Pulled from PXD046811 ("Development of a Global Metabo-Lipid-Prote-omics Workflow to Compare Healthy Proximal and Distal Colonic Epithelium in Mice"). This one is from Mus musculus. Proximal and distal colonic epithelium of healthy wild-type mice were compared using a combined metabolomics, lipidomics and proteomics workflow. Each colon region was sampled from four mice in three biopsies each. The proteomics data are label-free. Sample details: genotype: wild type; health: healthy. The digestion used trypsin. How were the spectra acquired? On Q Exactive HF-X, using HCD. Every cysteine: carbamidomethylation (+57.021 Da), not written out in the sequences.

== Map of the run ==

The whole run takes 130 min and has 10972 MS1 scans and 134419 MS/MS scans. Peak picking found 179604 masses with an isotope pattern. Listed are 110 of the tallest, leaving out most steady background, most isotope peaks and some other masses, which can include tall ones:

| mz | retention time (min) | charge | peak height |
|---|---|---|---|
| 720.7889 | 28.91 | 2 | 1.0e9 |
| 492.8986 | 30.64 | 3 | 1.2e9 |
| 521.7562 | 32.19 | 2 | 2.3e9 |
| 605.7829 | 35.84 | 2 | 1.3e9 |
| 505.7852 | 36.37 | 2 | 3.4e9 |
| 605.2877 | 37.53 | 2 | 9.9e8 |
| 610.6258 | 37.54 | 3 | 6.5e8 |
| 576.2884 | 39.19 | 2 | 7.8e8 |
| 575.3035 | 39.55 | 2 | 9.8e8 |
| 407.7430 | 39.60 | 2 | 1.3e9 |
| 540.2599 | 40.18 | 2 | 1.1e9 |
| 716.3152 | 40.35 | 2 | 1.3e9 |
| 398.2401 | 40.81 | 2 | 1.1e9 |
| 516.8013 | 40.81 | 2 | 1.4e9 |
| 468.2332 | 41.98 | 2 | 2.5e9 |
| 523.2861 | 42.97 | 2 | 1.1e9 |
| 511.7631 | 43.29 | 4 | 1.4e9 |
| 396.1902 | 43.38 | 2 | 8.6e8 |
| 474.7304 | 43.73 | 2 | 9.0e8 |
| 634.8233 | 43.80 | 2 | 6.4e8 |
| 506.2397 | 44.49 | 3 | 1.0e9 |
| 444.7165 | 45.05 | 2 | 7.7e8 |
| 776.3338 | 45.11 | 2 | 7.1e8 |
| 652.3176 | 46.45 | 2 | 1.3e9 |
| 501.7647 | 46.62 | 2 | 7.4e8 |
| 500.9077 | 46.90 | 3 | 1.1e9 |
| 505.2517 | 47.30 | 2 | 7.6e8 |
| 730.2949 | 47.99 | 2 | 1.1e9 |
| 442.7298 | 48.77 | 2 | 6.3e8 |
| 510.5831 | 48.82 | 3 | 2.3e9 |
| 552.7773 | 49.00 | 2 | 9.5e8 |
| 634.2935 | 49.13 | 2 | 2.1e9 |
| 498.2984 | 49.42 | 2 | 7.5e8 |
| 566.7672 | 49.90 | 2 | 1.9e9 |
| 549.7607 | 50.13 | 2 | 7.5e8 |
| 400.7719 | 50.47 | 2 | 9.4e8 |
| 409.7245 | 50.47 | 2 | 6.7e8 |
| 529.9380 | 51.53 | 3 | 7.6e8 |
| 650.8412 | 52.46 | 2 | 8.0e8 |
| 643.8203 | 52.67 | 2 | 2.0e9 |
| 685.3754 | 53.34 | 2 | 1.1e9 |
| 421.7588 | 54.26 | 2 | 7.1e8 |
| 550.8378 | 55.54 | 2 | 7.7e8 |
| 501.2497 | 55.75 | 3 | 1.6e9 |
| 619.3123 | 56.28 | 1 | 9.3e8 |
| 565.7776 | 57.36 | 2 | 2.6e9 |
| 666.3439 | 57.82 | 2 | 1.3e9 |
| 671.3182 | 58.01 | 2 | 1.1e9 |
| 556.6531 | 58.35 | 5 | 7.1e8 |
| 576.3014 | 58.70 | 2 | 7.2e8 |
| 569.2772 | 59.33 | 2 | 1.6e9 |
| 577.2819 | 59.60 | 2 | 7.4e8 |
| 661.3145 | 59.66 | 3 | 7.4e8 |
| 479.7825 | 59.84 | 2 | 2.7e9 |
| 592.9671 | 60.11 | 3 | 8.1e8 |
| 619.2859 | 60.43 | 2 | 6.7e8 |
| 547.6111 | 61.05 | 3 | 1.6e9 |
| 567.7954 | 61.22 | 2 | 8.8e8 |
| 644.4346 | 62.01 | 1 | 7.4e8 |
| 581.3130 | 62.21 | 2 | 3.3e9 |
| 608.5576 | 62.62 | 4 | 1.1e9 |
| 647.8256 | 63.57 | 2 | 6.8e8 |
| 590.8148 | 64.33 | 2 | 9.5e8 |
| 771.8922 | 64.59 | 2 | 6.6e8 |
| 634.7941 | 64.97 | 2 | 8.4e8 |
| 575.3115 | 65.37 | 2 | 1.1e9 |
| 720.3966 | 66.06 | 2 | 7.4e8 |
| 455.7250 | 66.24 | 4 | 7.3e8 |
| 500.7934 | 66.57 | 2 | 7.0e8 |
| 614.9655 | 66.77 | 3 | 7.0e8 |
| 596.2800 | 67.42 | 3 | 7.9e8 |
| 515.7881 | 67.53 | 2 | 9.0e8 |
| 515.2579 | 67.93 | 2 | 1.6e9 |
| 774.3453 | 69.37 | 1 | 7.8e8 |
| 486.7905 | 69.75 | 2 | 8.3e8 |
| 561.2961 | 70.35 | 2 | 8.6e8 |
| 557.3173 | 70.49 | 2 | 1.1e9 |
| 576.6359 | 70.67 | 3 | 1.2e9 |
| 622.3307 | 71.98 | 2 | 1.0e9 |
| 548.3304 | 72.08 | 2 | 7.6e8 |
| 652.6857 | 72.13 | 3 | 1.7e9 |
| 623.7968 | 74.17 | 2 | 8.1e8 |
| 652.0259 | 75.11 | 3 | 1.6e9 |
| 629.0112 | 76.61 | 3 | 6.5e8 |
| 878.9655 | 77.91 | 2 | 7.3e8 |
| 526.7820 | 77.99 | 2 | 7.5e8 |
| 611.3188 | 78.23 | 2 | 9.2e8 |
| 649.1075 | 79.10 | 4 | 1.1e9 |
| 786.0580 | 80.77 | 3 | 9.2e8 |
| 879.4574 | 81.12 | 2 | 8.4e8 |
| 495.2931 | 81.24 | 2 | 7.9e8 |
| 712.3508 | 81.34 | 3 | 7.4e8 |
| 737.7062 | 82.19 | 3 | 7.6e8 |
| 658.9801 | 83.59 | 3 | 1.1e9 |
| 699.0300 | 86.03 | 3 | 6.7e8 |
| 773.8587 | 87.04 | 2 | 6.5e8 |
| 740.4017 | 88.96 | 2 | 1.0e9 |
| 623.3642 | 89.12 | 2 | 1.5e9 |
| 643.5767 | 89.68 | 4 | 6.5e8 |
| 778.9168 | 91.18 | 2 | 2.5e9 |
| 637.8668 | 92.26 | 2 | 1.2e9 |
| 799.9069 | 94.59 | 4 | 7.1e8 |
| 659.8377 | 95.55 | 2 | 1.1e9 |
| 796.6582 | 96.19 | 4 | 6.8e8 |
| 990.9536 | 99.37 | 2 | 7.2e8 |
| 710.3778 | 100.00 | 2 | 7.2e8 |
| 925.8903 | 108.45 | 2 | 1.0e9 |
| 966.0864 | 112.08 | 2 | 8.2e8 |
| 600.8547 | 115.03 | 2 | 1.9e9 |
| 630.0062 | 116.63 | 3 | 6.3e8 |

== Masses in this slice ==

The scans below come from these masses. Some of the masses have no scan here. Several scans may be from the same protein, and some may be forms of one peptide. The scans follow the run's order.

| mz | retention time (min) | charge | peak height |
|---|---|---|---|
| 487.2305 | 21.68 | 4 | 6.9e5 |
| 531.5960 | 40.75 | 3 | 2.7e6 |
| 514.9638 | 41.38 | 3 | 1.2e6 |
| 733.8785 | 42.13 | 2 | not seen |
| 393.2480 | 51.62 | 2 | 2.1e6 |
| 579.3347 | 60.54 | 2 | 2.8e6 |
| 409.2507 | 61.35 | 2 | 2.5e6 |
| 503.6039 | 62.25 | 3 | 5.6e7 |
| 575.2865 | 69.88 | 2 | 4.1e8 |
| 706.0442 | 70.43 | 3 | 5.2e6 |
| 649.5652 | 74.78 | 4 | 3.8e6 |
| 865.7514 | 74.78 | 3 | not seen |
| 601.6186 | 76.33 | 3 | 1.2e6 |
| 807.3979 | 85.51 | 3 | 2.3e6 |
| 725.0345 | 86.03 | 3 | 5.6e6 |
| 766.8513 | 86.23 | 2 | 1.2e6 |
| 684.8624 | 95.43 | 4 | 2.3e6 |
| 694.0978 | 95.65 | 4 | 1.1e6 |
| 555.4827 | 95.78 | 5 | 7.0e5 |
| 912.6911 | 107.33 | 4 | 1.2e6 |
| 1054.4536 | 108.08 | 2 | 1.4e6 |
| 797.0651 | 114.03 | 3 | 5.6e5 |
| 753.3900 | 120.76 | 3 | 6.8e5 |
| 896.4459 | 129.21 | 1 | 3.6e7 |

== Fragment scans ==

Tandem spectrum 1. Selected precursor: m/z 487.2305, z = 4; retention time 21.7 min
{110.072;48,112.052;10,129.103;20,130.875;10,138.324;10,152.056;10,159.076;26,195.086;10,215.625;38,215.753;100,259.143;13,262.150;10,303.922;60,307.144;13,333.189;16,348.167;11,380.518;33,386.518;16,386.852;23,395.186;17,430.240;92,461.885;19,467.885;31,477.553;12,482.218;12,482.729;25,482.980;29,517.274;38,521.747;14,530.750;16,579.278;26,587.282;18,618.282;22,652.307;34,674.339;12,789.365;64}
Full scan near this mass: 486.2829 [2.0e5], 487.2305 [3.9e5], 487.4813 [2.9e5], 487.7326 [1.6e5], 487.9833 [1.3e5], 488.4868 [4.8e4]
Peak annotations: 262.150 = y(2), 333.189 = y(3), 430.240 = y(4), 215.625 = y(4)²⁺, 517.274 = y(5), 259.143 = y(5)²⁺, 482.218 = y(9)²⁺, 530.750 = y(10)²⁺, 579.278 = y(11)²⁺, 386.518 = y(11)³⁺, 587.282 = y(16)³⁺, 652.307 = b(6), 789.365 = b(7), 395.186 = b(7)²⁺, 618.282 = b(11)²⁺, 521.747 = y(10)-H2O²⁺, 159.076 = a(2), 482.729 = precursor-H2O⁴⁺, 482.980 = precursor-NH3⁴⁺, 195.086 = int(GH), 110.072 = immonium H, 386.852 = y(11)³⁺ M+1
Possible identities:
* DAPRPDHPPHDGHSPASR | 0.99
From: pre-mRNA 3' end processing protein WDR33 (Wdr33, Q8K4P0)

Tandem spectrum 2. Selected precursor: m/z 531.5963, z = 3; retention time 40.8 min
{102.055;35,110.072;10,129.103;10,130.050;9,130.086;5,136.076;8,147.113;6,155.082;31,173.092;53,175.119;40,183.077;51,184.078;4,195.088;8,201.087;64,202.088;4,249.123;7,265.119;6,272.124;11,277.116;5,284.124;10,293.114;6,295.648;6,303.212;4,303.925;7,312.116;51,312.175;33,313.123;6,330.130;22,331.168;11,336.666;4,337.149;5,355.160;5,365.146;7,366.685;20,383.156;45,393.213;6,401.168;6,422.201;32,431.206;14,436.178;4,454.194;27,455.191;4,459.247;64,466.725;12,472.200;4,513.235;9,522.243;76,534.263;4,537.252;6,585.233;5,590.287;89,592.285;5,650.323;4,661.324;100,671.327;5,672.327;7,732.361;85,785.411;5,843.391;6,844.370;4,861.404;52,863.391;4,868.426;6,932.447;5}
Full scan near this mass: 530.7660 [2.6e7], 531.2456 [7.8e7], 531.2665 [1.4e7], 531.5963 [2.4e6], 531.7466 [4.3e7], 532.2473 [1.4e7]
Peak annotations: -
Possible identities: no peptide assigned

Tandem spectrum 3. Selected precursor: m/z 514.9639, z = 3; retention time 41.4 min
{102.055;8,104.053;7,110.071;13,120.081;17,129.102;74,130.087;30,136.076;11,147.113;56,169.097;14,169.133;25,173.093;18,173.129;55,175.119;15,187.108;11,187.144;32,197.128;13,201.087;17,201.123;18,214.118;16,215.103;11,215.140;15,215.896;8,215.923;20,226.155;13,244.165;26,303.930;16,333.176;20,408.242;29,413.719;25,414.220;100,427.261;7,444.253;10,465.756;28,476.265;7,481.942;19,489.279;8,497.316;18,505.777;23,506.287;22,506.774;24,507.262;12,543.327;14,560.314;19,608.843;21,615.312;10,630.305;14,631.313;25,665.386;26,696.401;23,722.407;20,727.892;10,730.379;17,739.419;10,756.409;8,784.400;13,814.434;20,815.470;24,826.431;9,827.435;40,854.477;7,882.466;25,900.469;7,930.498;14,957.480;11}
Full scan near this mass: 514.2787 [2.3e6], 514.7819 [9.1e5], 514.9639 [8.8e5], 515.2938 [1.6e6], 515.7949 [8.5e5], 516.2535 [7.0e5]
Peak annotations: 147.113 = y(1), 608.843 = y(11)²⁺, 665.386 = y(12)²⁺, 722.407 = y(13)²⁺, 481.942 = y(13)³⁺, 214.118 = b(2), 129.102 = y(1)-H2O, 130.087 = y(1)-NH3, 120.081 = immonium F
Possible identities:
* VNLKRPPTAGSQFK | 0.90
From: Unconventional myosin-Ib (Myo1b, P46735)

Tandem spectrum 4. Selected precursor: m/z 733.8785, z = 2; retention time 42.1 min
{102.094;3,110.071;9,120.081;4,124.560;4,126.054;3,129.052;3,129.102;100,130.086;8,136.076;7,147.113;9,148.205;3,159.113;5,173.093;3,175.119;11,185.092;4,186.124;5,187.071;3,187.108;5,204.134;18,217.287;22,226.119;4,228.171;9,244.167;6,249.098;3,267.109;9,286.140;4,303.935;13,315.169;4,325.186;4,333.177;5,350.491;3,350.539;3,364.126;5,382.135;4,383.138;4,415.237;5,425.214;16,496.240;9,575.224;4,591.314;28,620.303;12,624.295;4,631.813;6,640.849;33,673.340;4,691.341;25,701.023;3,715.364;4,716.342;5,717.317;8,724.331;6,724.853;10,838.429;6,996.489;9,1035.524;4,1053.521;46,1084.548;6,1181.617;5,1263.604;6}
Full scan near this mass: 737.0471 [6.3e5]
Peak annotations: 147.113 = y(1), 204.134 = y(2), 333.177 = y(3), 496.240 = y(4), 624.295 = y(5), 838.429 = y(7), 996.489 = y(9), 1053.521 = y(10), 1181.617 = y(11), 591.314 = y(11)²⁺, 640.849 = y(12)²⁺, 187.071 = b(2), 286.140 = b(3), 315.169 = b(7)²⁺, 129.102 = y(1)-H2O, 130.086 = y(1)-NH3, 186.124 = y(2)-H2O, 187.108 = y(2)-NH3, 136.076 = immonium Y
Possible identities:
* ADVKGGTLTQYEGK | 0.99
From: UTP--glucose-1-phosphate uridylyltransferase (Ugp2, Q91ZJ5)

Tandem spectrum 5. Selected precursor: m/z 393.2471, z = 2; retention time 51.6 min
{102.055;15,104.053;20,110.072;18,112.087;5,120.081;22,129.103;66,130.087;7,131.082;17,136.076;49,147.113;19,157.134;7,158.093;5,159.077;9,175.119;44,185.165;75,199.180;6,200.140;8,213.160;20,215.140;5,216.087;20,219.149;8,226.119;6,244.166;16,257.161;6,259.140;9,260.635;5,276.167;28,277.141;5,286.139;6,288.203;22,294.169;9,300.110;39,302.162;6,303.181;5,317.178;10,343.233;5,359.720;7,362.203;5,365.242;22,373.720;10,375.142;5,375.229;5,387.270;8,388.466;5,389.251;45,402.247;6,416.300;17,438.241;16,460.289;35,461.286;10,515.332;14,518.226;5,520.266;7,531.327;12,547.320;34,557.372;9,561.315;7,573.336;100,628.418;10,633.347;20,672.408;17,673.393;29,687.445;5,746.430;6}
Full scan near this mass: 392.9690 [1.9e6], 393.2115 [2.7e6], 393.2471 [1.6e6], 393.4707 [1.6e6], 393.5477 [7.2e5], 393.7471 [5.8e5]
Peak annotations: 175.119 = y(1), 387.270 = y(3), 573.336 = y(5), 672.408 = y(6), 213.160 = b(2), 158.093 = y(1)-NH3, 257.161 = y(2)-NH3, 185.165 = a(2), 286.139 = int(VGE), 102.055 = immonium E, 112.087 = immonium R-NH3
Possible identities:
* LVGEIVR | 0.90
From: Nucleoside diphosphate kinase 3 (Nme3, Q9WV85) (or a close relative)
Further peaks fit a co-eluting peptide: HRPELIEYDKLR [z=4] - 288.203 = y(2), 294.169 = b(2), 416.300 = y(3), 520.266 = b(4), 531.327 = y(4), 633.347 = b(5), 746.430 = b(6)

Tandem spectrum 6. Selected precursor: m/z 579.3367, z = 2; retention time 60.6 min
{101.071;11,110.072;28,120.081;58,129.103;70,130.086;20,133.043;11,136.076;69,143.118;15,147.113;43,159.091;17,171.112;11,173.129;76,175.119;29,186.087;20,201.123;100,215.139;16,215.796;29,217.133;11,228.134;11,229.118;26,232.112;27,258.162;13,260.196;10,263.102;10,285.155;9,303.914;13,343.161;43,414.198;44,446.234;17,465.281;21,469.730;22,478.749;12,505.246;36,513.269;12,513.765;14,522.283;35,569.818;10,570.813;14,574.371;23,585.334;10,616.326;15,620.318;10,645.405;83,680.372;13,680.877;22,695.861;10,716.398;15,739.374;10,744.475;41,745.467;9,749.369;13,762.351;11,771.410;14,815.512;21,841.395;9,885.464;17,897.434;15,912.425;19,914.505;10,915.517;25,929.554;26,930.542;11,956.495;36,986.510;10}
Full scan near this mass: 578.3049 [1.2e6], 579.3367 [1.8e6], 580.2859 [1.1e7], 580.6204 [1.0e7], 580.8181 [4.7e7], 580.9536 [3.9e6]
Peak annotations: 147.113 = y(1), 574.371 = y(5), 645.405 = y(6), 744.475 = y(7), 815.512 = y(8), 929.554 = y(9), 465.281 = y(9)²⁺, 229.118 = b(2), 343.161 = b(3), 414.198 = b(4), 513.269 = b(5), 129.103 = y(1)-H2O, 130.086 = y(1)-NH3, 201.123 = a(2), 285.155 = int(NAV)
Possible identities:
* DINAVAASLRK | 0.99
From: eIF5-mimic protein 2 (Bzw1, Q9CQC6)

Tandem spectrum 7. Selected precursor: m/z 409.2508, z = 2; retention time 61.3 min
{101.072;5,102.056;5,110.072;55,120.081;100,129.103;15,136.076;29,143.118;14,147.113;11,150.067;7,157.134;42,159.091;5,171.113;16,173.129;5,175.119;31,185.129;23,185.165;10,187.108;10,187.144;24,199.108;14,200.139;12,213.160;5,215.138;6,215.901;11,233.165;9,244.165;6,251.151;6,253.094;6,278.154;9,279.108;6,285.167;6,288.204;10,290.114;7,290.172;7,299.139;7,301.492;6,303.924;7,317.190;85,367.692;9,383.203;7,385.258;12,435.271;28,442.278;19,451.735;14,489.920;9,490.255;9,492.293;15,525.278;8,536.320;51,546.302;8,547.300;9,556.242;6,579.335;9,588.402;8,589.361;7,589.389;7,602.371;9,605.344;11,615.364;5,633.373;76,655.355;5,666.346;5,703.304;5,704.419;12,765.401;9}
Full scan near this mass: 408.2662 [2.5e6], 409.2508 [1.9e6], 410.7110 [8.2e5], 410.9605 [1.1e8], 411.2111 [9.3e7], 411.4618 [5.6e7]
Peak annotations: 175.119 = y(1), 288.204 = y(2), 435.271 = y(3), 536.320 = y(4), 633.373 = y(5), 317.190 = y(5)²⁺, 185.129 = b(2), 615.364 = y(5)-H2O, 157.134 = a(2), 171.113 = int(PT-CO), 199.108 = int(PT), 120.081 = immonium F
Possible identities:
* IAPTFIR | 0.99
From: Protein adenylyltransferase SelO, mitochondrial (Selenoo, Q9DBC0)

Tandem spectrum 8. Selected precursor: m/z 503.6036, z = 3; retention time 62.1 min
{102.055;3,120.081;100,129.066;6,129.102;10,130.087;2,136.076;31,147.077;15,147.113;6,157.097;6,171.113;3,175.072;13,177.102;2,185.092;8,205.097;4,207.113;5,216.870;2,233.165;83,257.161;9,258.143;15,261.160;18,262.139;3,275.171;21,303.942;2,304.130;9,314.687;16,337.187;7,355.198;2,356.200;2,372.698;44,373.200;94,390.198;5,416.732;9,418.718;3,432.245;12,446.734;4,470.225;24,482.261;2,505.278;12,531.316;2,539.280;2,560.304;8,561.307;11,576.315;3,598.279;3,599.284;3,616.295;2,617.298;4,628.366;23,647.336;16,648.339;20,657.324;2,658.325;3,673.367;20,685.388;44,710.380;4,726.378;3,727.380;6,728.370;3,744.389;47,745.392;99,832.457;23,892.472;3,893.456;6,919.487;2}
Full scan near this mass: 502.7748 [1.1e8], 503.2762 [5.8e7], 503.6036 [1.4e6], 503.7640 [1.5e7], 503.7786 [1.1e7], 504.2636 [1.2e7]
Peak annotations: 147.113 = y(1), 337.187 = y(5)²⁺, 418.718 = y(6)²⁺, 673.367 = b(6), 129.102 = y(1)-H2O, 130.087 = y(1)-NH3, 120.081 = immonium F, 136.076 = immonium Y
Possible identities:
* YDLPALYNFHKK | 0.35
From: rRNA N(6)-adenosine-methyltransferase METTL5 (Mettl5, Q8K1A0), if the peptide is right
Further peaks fit a co-eluting peptide: SSFGPVGLDK [z=2] - 175.072 = b(2), 262.139 = y(2), 432.245 = y(4), 531.316 = y(5), 628.366 = y(6), 685.388 = y(7), 745.392 = b(8), 832.457 = y(8), 919.487 = y(9)

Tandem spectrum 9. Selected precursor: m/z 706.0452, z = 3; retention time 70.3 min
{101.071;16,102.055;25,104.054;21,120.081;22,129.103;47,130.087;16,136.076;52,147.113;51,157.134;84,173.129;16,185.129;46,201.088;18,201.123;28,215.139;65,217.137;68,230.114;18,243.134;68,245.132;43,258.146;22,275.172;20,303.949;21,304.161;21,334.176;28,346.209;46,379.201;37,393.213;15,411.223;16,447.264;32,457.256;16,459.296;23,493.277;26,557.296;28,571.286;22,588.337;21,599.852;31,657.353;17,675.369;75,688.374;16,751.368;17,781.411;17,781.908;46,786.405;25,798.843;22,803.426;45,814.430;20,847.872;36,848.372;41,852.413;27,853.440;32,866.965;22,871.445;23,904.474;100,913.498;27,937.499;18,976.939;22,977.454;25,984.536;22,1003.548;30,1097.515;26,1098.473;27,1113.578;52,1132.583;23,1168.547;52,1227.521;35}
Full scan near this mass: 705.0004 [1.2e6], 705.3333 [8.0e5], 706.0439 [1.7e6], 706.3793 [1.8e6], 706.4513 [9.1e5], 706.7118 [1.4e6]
Peak annotations: 147.113 = y(1), 275.172 = y(2), 346.209 = y(3), 459.296 = y(4), 588.337 = y(5), 675.369 = y(6), 803.426 = y(7), 904.474 = y(8), 1003.548 = y(9), 1132.583 = y(10), 937.499 = y(17)²⁺, 243.134 = b(2), 814.430 = b(7), 913.498 = b(8), 457.256 = b(8)²⁺, 984.536 = b(9), 1113.578 = b(10), 557.296 = b(10)²⁺, 657.353 = b(12)²⁺, 129.103 = y(1)-H2O, 130.087 = y(1)-NH3, 258.146 = y(2)-NH3, 786.405 = y(7)-NH3, 393.213 = y(7)-H2O²⁺, 215.139 = a(2), 157.134 = int(IA-CO), 173.129 = int(VT-CO), 185.129 = int(IA), 201.088 = int(AE), 201.123 = int(VT), 230.114 = int(TQ), 101.071 = immonium Q, 102.055 = immonium E
Possible identities:
* LESEKLNVAEVTQSEIAQK | 0.99
From: Alpha-parvin (Parva, Q9EPC1)

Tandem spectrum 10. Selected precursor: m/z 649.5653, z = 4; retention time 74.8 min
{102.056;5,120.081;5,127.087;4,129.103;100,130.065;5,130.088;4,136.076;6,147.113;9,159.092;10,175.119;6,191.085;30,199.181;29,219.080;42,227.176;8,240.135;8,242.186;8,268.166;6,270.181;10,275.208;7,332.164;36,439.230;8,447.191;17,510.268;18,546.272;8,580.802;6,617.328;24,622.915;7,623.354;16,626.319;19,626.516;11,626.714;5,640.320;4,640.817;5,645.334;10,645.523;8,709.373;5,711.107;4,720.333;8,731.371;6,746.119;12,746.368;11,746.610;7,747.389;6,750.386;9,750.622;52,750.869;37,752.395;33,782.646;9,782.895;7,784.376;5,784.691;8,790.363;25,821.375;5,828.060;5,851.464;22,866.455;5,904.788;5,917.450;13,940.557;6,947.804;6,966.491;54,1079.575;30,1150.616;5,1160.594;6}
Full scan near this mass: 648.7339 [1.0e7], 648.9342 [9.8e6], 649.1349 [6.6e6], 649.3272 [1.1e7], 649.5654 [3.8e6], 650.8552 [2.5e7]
Peak annotations: 175.119 = y(1), 720.333 = y(12)²⁺, 790.363 = y(21)³⁺, 828.060 = y(22)³⁺, 227.176 = b(2), 709.373 = b(7), 199.181 = a(2), 102.056 = immonium E, 120.081 = immonium F
Possible identities:
* IISNSGHSFNVDFDDTEDKSVLR | 0.55
From: Carbonic anhydrase 13 (Ca13, Q9D6N1), if the peptide is right

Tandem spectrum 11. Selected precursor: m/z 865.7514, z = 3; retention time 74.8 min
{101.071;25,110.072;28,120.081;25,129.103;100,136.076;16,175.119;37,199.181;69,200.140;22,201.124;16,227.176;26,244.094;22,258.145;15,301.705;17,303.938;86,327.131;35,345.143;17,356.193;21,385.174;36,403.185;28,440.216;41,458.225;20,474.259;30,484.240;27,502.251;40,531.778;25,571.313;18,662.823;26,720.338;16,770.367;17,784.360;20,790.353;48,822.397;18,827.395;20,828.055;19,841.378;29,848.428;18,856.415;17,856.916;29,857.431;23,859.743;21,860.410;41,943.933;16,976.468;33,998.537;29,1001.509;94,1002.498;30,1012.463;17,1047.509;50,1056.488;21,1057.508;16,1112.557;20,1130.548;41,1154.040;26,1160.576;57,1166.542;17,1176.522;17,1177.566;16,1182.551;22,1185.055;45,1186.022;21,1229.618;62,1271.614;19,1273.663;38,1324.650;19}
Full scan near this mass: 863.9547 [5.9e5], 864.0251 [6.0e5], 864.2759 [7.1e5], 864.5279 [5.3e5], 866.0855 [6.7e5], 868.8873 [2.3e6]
Peak annotations: 175.119 = y(1), 301.705 = y(5)²⁺, 474.259 = y(8)²⁺, 531.778 = y(9)²⁺, 1177.566 = y(10), 1324.650 = y(11), 662.823 = y(11)²⁺, 720.338 = y(12)²⁺, 943.933 = y(16)²⁺, 1012.463 = y(17)²⁺, 1185.055 = y(21)²⁺, 828.055 = y(22)³⁺, 227.176 = b(2), 1057.508 = b(10), 1271.614 = b(12), 1176.522 = y(21)-NH3²⁺, 199.181 = a(2), 859.743 = precursor-H2O³⁺, 110.072 = immonium H, 120.081 = immonium F
Possible identities:
* IISNSGHSFNVDFDDTEDKSVLR | 0.99
From: Carbonic anhydrase 13 (Ca13, Q9D6N1)

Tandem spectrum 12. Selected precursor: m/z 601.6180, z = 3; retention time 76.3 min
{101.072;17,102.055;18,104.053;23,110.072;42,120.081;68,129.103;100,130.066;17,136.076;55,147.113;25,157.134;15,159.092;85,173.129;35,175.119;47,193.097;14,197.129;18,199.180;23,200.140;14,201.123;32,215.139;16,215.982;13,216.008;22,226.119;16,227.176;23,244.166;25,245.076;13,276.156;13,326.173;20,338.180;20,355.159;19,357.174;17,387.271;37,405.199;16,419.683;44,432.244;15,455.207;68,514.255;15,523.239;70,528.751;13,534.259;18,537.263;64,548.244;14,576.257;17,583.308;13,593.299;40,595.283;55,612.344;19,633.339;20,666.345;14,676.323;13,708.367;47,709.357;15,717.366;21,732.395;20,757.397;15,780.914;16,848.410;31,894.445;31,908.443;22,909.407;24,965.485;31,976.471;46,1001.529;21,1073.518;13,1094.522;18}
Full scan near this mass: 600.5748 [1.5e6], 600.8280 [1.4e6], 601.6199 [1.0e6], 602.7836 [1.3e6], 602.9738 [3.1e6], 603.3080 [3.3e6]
Peak annotations: 175.119 = y(1), 338.180 = y(2), 595.283 = y(4), 708.367 = y(5), 894.445 = y(6), 965.485 = y(7), 1094.522 = y(8), 523.239 = b(4), 355.159 = b(5)²⁺, 419.683 = b(6)²⁺, 909.407 = b(7), 455.207 = b(7)²⁺, 548.244 = b(8)²⁺, 534.259 = int(LQEY), 101.072 = immonium Q, 102.055 = immonium E, 110.072 = immonium H, 136.076 = immonium Y, 159.092 = immonium W
Possible identities:
* NRDHWEAWLQEYR | 0.99
From: Protein adenylyltransferase SelO, mitochondrial (Selenoo, Q9DBC0)

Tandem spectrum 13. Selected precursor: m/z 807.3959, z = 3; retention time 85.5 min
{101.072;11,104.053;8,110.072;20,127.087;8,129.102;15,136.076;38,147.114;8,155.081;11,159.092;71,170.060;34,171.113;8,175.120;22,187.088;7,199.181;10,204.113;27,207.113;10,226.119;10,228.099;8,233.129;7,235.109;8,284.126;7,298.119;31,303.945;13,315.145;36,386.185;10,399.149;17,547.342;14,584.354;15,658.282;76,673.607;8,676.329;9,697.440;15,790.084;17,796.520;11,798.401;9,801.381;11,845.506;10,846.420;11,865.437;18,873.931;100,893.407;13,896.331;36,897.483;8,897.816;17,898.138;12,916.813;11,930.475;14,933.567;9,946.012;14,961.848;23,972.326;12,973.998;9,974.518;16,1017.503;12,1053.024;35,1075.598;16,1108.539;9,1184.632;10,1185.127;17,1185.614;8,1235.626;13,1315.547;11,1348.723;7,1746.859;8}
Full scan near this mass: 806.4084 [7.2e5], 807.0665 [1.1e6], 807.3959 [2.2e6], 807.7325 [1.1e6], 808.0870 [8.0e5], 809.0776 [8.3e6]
Peak annotations: -
Possible identities: no reliable match

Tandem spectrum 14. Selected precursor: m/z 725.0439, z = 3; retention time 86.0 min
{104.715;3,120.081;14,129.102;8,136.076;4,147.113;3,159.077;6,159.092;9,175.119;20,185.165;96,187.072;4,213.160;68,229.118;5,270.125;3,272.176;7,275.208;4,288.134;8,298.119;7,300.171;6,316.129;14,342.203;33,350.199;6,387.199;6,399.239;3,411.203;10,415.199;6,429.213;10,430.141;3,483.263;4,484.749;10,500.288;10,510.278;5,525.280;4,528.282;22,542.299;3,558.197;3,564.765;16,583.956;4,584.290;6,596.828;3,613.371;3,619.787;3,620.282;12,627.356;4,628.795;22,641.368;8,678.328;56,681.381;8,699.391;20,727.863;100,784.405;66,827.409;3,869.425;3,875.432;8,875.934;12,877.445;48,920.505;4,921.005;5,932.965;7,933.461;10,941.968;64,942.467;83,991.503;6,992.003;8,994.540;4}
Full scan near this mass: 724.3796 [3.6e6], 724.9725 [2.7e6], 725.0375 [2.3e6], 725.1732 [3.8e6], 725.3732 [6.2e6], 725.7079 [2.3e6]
Peak annotations: 147.113 = y(1), 275.208 = y(2), 920.505 = y(16)²⁺, 187.072 = b(2), 129.102 = y(1)-H2O, 316.129 = b(3)-H2O, 159.077 = a(2), 120.081 = immonium F, 921.005 = y(16)²⁺ M+1
Possible identities:
* DAFDTLFDHAPDKLNVVKK | 0.60
From: Alpha-parvin (Parva, Q9EPC1), if the peptide is right

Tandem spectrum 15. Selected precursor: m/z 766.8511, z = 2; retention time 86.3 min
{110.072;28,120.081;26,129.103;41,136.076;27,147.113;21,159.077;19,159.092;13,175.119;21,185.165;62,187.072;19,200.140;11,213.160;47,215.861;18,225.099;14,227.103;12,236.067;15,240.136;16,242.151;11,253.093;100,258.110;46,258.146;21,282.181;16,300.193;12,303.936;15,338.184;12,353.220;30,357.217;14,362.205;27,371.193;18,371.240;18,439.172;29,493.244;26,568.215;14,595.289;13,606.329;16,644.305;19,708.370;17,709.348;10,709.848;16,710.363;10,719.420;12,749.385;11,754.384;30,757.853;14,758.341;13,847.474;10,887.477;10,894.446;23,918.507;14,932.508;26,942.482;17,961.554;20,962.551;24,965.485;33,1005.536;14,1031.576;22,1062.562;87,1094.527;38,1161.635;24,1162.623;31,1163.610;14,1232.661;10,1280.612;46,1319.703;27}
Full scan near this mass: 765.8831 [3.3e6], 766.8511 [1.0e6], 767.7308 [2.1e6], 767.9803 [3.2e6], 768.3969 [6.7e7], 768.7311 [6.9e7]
Relative to scan 12, the neutral mass is about 270.14 Da lighter. The peaks in common include scan 12's y(1), y(2), y(4), y(5), y(6), y(7) and y(8). Moved by the same mass: scan 12's b(4) to 253.093 (b(2) here).
Peak annotations: 175.119 = y(1), 338.184 = y(2), 595.289 = y(4), 708.370 = y(5), 894.446 = y(6), 965.485 = y(7), 1094.527 = y(8), 1280.612 = y(9), 253.093 = b(2), 439.172 = b(3), 568.215 = b(4), 225.099 = a(2), 757.853 = precursor-H2O²⁺, 758.341 = precursor-NH3²⁺, 371.193 = int(LQE), 110.072 = immonium H, 136.076 = immonium Y, 159.092 = immonium W
Possible identities:
* DHWEAWLQEYR | 0.99
From: Protein adenylyltransferase SelO, mitochondrial (Selenoo, Q9DBC0)

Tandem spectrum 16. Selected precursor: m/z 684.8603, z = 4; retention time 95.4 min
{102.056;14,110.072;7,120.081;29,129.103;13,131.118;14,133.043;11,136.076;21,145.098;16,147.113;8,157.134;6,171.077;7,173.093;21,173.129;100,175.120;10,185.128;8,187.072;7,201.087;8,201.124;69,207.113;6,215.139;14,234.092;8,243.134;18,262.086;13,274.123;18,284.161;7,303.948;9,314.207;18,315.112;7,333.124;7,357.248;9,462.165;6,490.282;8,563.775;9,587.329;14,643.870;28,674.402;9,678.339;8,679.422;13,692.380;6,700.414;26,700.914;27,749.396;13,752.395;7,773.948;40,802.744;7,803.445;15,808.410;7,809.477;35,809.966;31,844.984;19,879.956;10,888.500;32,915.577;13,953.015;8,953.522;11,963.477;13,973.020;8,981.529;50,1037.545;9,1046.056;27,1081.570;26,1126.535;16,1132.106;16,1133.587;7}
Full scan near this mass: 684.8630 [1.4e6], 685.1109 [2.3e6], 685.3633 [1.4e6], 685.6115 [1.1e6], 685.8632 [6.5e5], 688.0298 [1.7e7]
Peak annotations: 147.113 = y(1), 357.248 = y(3), 679.422 = y(6), 587.329 = y(10)²⁺, 643.870 = y(11)²⁺, 700.414 = y(12)²⁺, 773.948 = y(13)²⁺, 844.984 = y(15)²⁺, 888.500 = y(16)²⁺, 953.015 = y(17)²⁺, 981.529 = y(18)²⁺, 1046.056 = y(19)²⁺, 1081.570 = y(20)²⁺, 1132.106 = y(21)²⁺, 808.410 = y(22)³⁺, 201.124 = b(2), 314.207 = b(3), 129.103 = y(1)-H2O, 973.020 = y(18)-NH3²⁺, 1037.545 = y(19)-NH3²⁺, 173.129 = a(2), 145.098 = int(TA-CO), 173.093 = int(TA), 187.072 = int(EG), 201.087 = int(AE), 234.092 = int(CT-CO), 262.086 = int(CT), 274.123 = int(LC), 315.112 = int(CTA-H2O), 333.124 = int(CTA), 462.165 = int(CTAE), 102.056 = immonium E, 110.072 = immonium H, 120.081 = immonium F, 133.043 = immonium C(cam), 700.914 = y(12)²⁺ M+1, 953.522 = y(17)²⁺ M+1
Possible identities:
* SLLCTAEGESAAFLLSNHRPPQPLK | 0.99
From: Carbonic anhydrase 13 (Ca13, Q9D6N1)

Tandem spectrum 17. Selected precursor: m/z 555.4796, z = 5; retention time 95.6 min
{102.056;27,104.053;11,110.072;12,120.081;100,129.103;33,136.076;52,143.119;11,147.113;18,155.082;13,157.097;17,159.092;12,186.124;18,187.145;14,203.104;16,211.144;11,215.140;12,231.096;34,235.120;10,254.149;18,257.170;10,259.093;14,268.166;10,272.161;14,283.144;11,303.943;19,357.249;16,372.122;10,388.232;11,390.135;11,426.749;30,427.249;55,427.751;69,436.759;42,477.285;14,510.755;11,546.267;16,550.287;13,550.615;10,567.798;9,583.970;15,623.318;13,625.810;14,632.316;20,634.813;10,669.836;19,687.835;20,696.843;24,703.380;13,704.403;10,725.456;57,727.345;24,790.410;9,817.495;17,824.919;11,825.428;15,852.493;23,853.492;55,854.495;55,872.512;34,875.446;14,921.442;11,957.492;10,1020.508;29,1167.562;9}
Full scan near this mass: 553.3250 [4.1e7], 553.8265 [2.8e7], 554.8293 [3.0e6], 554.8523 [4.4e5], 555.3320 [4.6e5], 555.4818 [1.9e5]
Peak annotations: 147.113 = y(1), 388.232 = y(6)²⁺, 872.512 = y(7), 436.759 = y(7)²⁺, 567.798 = y(9)²⁺, 632.316 = y(10)²⁺, 696.843 = y(11)²⁺, 231.096 = b(2), 921.442 = b(8), 1020.508 = b(9), 510.755 = b(9)²⁺, 1167.562 = b(10), 634.813 = b(11)²⁺, 129.103 = y(1)-H2O, 623.318 = y(10)-H2O²⁺, 687.835 = y(11)-H2O²⁺, 625.810 = b(11)-H2O²⁺, 203.104 = a(2), 372.122 = int(EEM-H2O), 390.135 = int(EEM), 102.056 = immonium E, 104.053 = immonium M, 110.072 = immonium H, 120.081 = immonium F
Possible identities:
* TEVVEHPEVFTIEEMMPHIQHLK | 0.99
From: Prolyl-tRNA synthetase associated domain-containing protein 1 (Prorsd1, Q9D820)

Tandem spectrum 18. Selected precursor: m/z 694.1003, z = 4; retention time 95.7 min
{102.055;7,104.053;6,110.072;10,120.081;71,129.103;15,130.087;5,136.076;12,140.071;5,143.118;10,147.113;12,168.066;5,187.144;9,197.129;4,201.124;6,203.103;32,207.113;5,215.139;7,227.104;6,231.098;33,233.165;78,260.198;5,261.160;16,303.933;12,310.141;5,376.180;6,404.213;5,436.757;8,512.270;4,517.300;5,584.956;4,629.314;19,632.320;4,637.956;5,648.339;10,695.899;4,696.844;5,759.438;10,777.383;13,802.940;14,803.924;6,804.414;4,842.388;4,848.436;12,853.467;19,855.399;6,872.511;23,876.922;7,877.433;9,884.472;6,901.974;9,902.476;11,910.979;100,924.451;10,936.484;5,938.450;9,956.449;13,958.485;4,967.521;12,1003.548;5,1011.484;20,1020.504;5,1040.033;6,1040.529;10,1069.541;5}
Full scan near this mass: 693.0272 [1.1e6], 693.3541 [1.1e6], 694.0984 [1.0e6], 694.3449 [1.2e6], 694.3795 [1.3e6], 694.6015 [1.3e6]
The same neutral mass as scan 17, at another charge and at about the same time. Recurring here: that scan's b(2), b(9), y(1), y(7), y(7)²⁺, y(10)²⁺ and y(11)²⁺.
Peak annotations: 147.113 = y(1), 260.198 = y(2), 872.511 = y(7), 436.757 = y(7)²⁺, 1003.548 = y(8), 632.320 = y(10)²⁺, 696.844 = y(11)²⁺, 877.433 = y(14)²⁺, 1040.033 = y(17)²⁺, 848.436 = y(21)³⁺, 231.098 = b(2), 1020.504 = b(9), 129.103 = y(1)-H2O, 130.087 = y(1)-NH3, 876.922 = b(15)-H2O²⁺, 203.103 = a(2), 102.055 = immonium E, 104.053 = immonium M, 110.072 = immonium H, 120.081 = immonium F, 1040.529 = y(17)²⁺ M+1
Possible identities:
* TEVVEHPEVFTIEEMMPHIQHLK | 0.90
From: Prolyl-tRNA synthetase associated domain-containing protein 1 (Prorsd1, Q9D820)

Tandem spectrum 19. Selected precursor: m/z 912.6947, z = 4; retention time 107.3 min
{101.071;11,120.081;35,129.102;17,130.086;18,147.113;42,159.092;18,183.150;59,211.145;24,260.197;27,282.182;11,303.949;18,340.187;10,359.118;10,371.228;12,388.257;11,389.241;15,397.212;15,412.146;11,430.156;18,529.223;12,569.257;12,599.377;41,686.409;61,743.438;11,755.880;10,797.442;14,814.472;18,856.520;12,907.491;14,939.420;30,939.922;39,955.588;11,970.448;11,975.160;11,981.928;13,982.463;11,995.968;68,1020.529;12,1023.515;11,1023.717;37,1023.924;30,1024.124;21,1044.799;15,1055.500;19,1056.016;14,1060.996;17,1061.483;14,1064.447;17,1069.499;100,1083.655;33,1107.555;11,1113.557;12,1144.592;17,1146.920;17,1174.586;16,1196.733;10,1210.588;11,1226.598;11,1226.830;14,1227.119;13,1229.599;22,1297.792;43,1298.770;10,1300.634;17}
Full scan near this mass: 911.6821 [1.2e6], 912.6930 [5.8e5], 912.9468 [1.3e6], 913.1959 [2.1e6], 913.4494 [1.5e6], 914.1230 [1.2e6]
Peak annotations: 147.113 = y(1), 260.197 = y(2), 389.241 = y(3), 599.377 = y(5), 686.409 = y(6), 814.472 = y(7), 1229.599 = y(11), 1300.634 = y(12), 755.880 = y(14)²⁺, 939.420 = b(16)²⁺, 995.968 = b(17)²⁺, 1069.499 = b(18)²⁺, 1174.586 = b(20)²⁺, 129.102 = y(1)-H2O, 130.086 = y(1)-NH3, 371.228 = y(3)-H2O, 797.442 = y(7)-NH3, 1060.996 = b(18)-NH3²⁺, 183.150 = int(PI-CO), 211.145 = int(PI), 282.182 = int(PIA), 340.187 = int(PIE), 359.118 = int(ADGD), 397.212 = int(PIAD), 569.257 = int(PIADGD), 101.071 = immonium Q, 120.081 = immonium F, 159.092 = immonium W, 939.922 = b(16)²⁺ M+1
Possible identities:
* LSWGYGEHNGPIHWNELFPIADGDQQSPIEIK | 0.90
From: Carbonic anhydrase 13 (Ca13, Q9D6N1)

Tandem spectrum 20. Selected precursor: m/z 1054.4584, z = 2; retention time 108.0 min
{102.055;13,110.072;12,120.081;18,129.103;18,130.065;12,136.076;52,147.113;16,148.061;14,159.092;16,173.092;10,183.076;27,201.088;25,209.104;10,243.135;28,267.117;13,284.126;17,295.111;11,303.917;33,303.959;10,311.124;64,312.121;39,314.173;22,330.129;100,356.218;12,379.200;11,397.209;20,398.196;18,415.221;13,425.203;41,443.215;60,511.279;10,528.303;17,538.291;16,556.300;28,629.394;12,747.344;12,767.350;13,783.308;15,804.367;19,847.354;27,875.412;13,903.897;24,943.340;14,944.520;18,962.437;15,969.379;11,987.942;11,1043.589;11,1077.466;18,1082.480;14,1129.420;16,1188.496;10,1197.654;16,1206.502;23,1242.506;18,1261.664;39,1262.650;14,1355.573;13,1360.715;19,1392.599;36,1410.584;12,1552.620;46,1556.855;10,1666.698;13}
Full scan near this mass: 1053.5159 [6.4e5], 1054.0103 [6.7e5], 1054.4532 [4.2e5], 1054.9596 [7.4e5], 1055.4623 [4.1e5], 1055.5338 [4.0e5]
Peak annotations: 148.061 = y(1), 311.124 = y(2), 747.344 = y(5), 804.367 = y(6), 875.412 = y(7), 962.437 = y(8), 1077.466 = y(9), 1206.502 = y(10), 1392.599 = y(11), 1552.620 = y(12), 201.088 = b(2), 330.129 = b(3), 443.215 = b(4), 556.300 = b(5), 1188.496 = y(10)-H2O, 183.076 = b(2)-H2O, 312.121 = b(3)-H2O, 425.203 = b(4)-H2O, 538.291 = b(5)-H2O, 1666.698 = b(14)-H2O, 102.055 = a(1), 173.092 = a(2), 415.221 = a(4), 528.303 = a(5), 243.135 = int(EL), 314.173 = int(AEL), 356.218 = int(ELL), 110.072 = immonium H, 136.076 = immonium Y, 159.092 = immonium W
Possible identities:
* EAELLCWEDSAGHWLYE | 0.99
From: Nucleoside diphosphate kinase 3 (Nme3, Q9WV85)
Further peaks fit a co-eluting peptide: YMNSGPVVAM(ox)VWEGLNVVK [z=2] - 147.113 = y(1), 295.111 = b(2), 944.520 = y(8), 1043.589 = y(9), 1261.664 = y(11), 1556.855 = y(14)

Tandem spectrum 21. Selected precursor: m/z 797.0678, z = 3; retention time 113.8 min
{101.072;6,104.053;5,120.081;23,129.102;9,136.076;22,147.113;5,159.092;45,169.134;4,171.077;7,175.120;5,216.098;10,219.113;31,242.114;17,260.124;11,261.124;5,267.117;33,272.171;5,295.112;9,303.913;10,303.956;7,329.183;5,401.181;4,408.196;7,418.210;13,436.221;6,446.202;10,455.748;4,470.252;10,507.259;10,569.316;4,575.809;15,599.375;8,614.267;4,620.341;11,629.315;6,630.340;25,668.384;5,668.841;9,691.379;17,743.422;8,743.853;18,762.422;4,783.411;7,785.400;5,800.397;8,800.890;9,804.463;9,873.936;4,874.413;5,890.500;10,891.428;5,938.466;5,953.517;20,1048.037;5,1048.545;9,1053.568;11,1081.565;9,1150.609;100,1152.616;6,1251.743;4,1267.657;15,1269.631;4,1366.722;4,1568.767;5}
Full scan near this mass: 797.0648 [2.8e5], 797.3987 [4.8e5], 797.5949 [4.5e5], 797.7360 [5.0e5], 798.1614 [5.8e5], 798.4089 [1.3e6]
Peak annotations: 175.120 = y(1), 470.252 = y(4), 569.316 = y(5), 668.384 = y(6), 783.411 = y(7), 953.517 = y(9), 1267.657 = y(11), 1366.722 = y(12), 1048.037 = y(20)²⁺, 295.112 = b(2), 874.413 = b(9)-H2O, 267.117 = a(2), 242.114 = int(SGP), 101.072 = immonium Q, 104.053 = immonium M, 136.076 = immonium Y, 159.092 = immonium W, 1048.545 = y(20)²⁺ M+1
Possible identities:
* YMSSGPVVAMVWQGLDVVHASR | 0.90
From: Nucleoside diphosphate kinase 3 (Nme3, Q9WV85)

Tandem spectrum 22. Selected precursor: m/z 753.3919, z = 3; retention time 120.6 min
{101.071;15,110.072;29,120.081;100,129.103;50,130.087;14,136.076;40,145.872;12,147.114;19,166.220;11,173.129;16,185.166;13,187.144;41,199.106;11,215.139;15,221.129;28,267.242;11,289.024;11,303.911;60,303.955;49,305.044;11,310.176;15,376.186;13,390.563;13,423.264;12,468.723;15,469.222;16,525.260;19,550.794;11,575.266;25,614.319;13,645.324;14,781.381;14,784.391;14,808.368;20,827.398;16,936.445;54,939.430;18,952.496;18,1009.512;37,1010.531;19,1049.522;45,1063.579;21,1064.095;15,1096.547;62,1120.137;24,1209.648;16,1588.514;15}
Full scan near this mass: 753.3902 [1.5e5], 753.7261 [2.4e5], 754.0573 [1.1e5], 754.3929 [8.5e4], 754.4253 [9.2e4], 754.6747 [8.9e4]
Peak annotations: 147.114 = y(1), 310.176 = y(2), 423.264 = y(3), 952.496 = y(8), 1009.512 = y(9), 1096.547 = y(10), 1209.648 = y(11), 645.324 = b(5), 808.368 = b(6), 936.445 = b(7), 468.723 = b(7)²⁺, 1049.522 = b(8), 525.260 = b(8)²⁺, 129.103 = y(1)-H2O, 130.087 = y(1)-NH3, 101.071 = immonium Q, 110.072 = immonium H, 120.081 = immonium F, 136.076 = immonium Y, 469.222 = b(7)²⁺ M+1
Possible identities:
* NFHVFYQLLSGASEELLYK | 0.99
From: Unconventional myosin-Ib (Myo1b, P46735)

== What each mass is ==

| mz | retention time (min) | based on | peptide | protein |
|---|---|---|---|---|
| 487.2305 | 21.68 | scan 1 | DAPRPDHPPHDGHSPASR | Wdr33 |
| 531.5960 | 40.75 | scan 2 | unlabelled | - |
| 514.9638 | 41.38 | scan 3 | VNLKRPPTAGSQFK | Myo1b |
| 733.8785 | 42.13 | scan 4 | ADVKGGTLTQYEGK | Ugp2 |
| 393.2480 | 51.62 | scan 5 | LVGEIVR | Nme3 (or a close relative) |
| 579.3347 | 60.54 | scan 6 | DINAVAASLRK | Bzw1 |
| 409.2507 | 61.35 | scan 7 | IAPTFIR | Selenoo |
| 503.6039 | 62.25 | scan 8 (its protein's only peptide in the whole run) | YDLPALYNFHKK (only a guess) | Mettl5, if the peptide is right (rests on one peptide) |
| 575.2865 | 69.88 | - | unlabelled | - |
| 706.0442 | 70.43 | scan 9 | LESEKLNVAEVTQSEIAQK | Parva |
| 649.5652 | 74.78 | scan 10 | IISNSGHSFNVDFDDTEDKSVLR (uncertain) | Ca13, if the peptide is right |
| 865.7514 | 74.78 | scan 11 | IISNSGHSFNVDFDDTEDKSVLR | Ca13 |
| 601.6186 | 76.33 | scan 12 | NRDHWEAWLQEYR | Selenoo |
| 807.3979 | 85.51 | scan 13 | unlabelled | - |
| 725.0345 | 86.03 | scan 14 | DAFDTLFDHAPDKLNVVKK (uncertain) | Parva, if the peptide is right |
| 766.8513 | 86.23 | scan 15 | DHWEAWLQEYR | Selenoo |
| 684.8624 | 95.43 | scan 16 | SLLCTAEGESAAFLLSNHRPPQPLK | Ca13 |
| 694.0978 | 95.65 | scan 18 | TEVVEHPEVFTIEEMMPHIQHLK | Prorsd1 |
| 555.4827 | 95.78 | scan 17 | TEVVEHPEVFTIEEMMPHIQHLK | Prorsd1 |
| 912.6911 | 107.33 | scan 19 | LSWGYGEHNGPIHWNELFPIADGDQQSPIEIK | Ca13 |
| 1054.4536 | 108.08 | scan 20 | EAELLCWEDSAGHWLYE | Nme3 |
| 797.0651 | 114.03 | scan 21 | YMSSGPVVAMVWQGLDVVHASR | Nme3 |
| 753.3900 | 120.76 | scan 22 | NFHVFYQLLSGASEELLYK | Myo1b |
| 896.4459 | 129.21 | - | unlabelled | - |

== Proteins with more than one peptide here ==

- Scans 3 and 22: 2 peptides of Unconventional myosin-Ib (Myo1b, P46735). These scans cover residues 204-222 and 562-575 of its 1107 residues.
- Scans 5, 20 and 21: 3 peptides of Nucleoside diphosphate kinase 3 (Nme3, Q9WV85). These scans cover residues 37-43, 84-105 and 153-169 of its 169 residues. 1 of the peptides could also come from a close relative.
- Scans 7, 12 and 15: 3 peptides of Protein adenylyltransferase SelO, mitochondrial (Selenoo, Q9DBC0). These scans cover residues 248-254 and 552-564 of its 667 residues.
- Scans 11, 16 and 19: 3 peptides of Carbonic anhydrase 13 (Ca13, Q9D6N1). These scans cover residues 4-35, 59-81 and 229-253 of its 262 residues. Scan 10 may belong here too.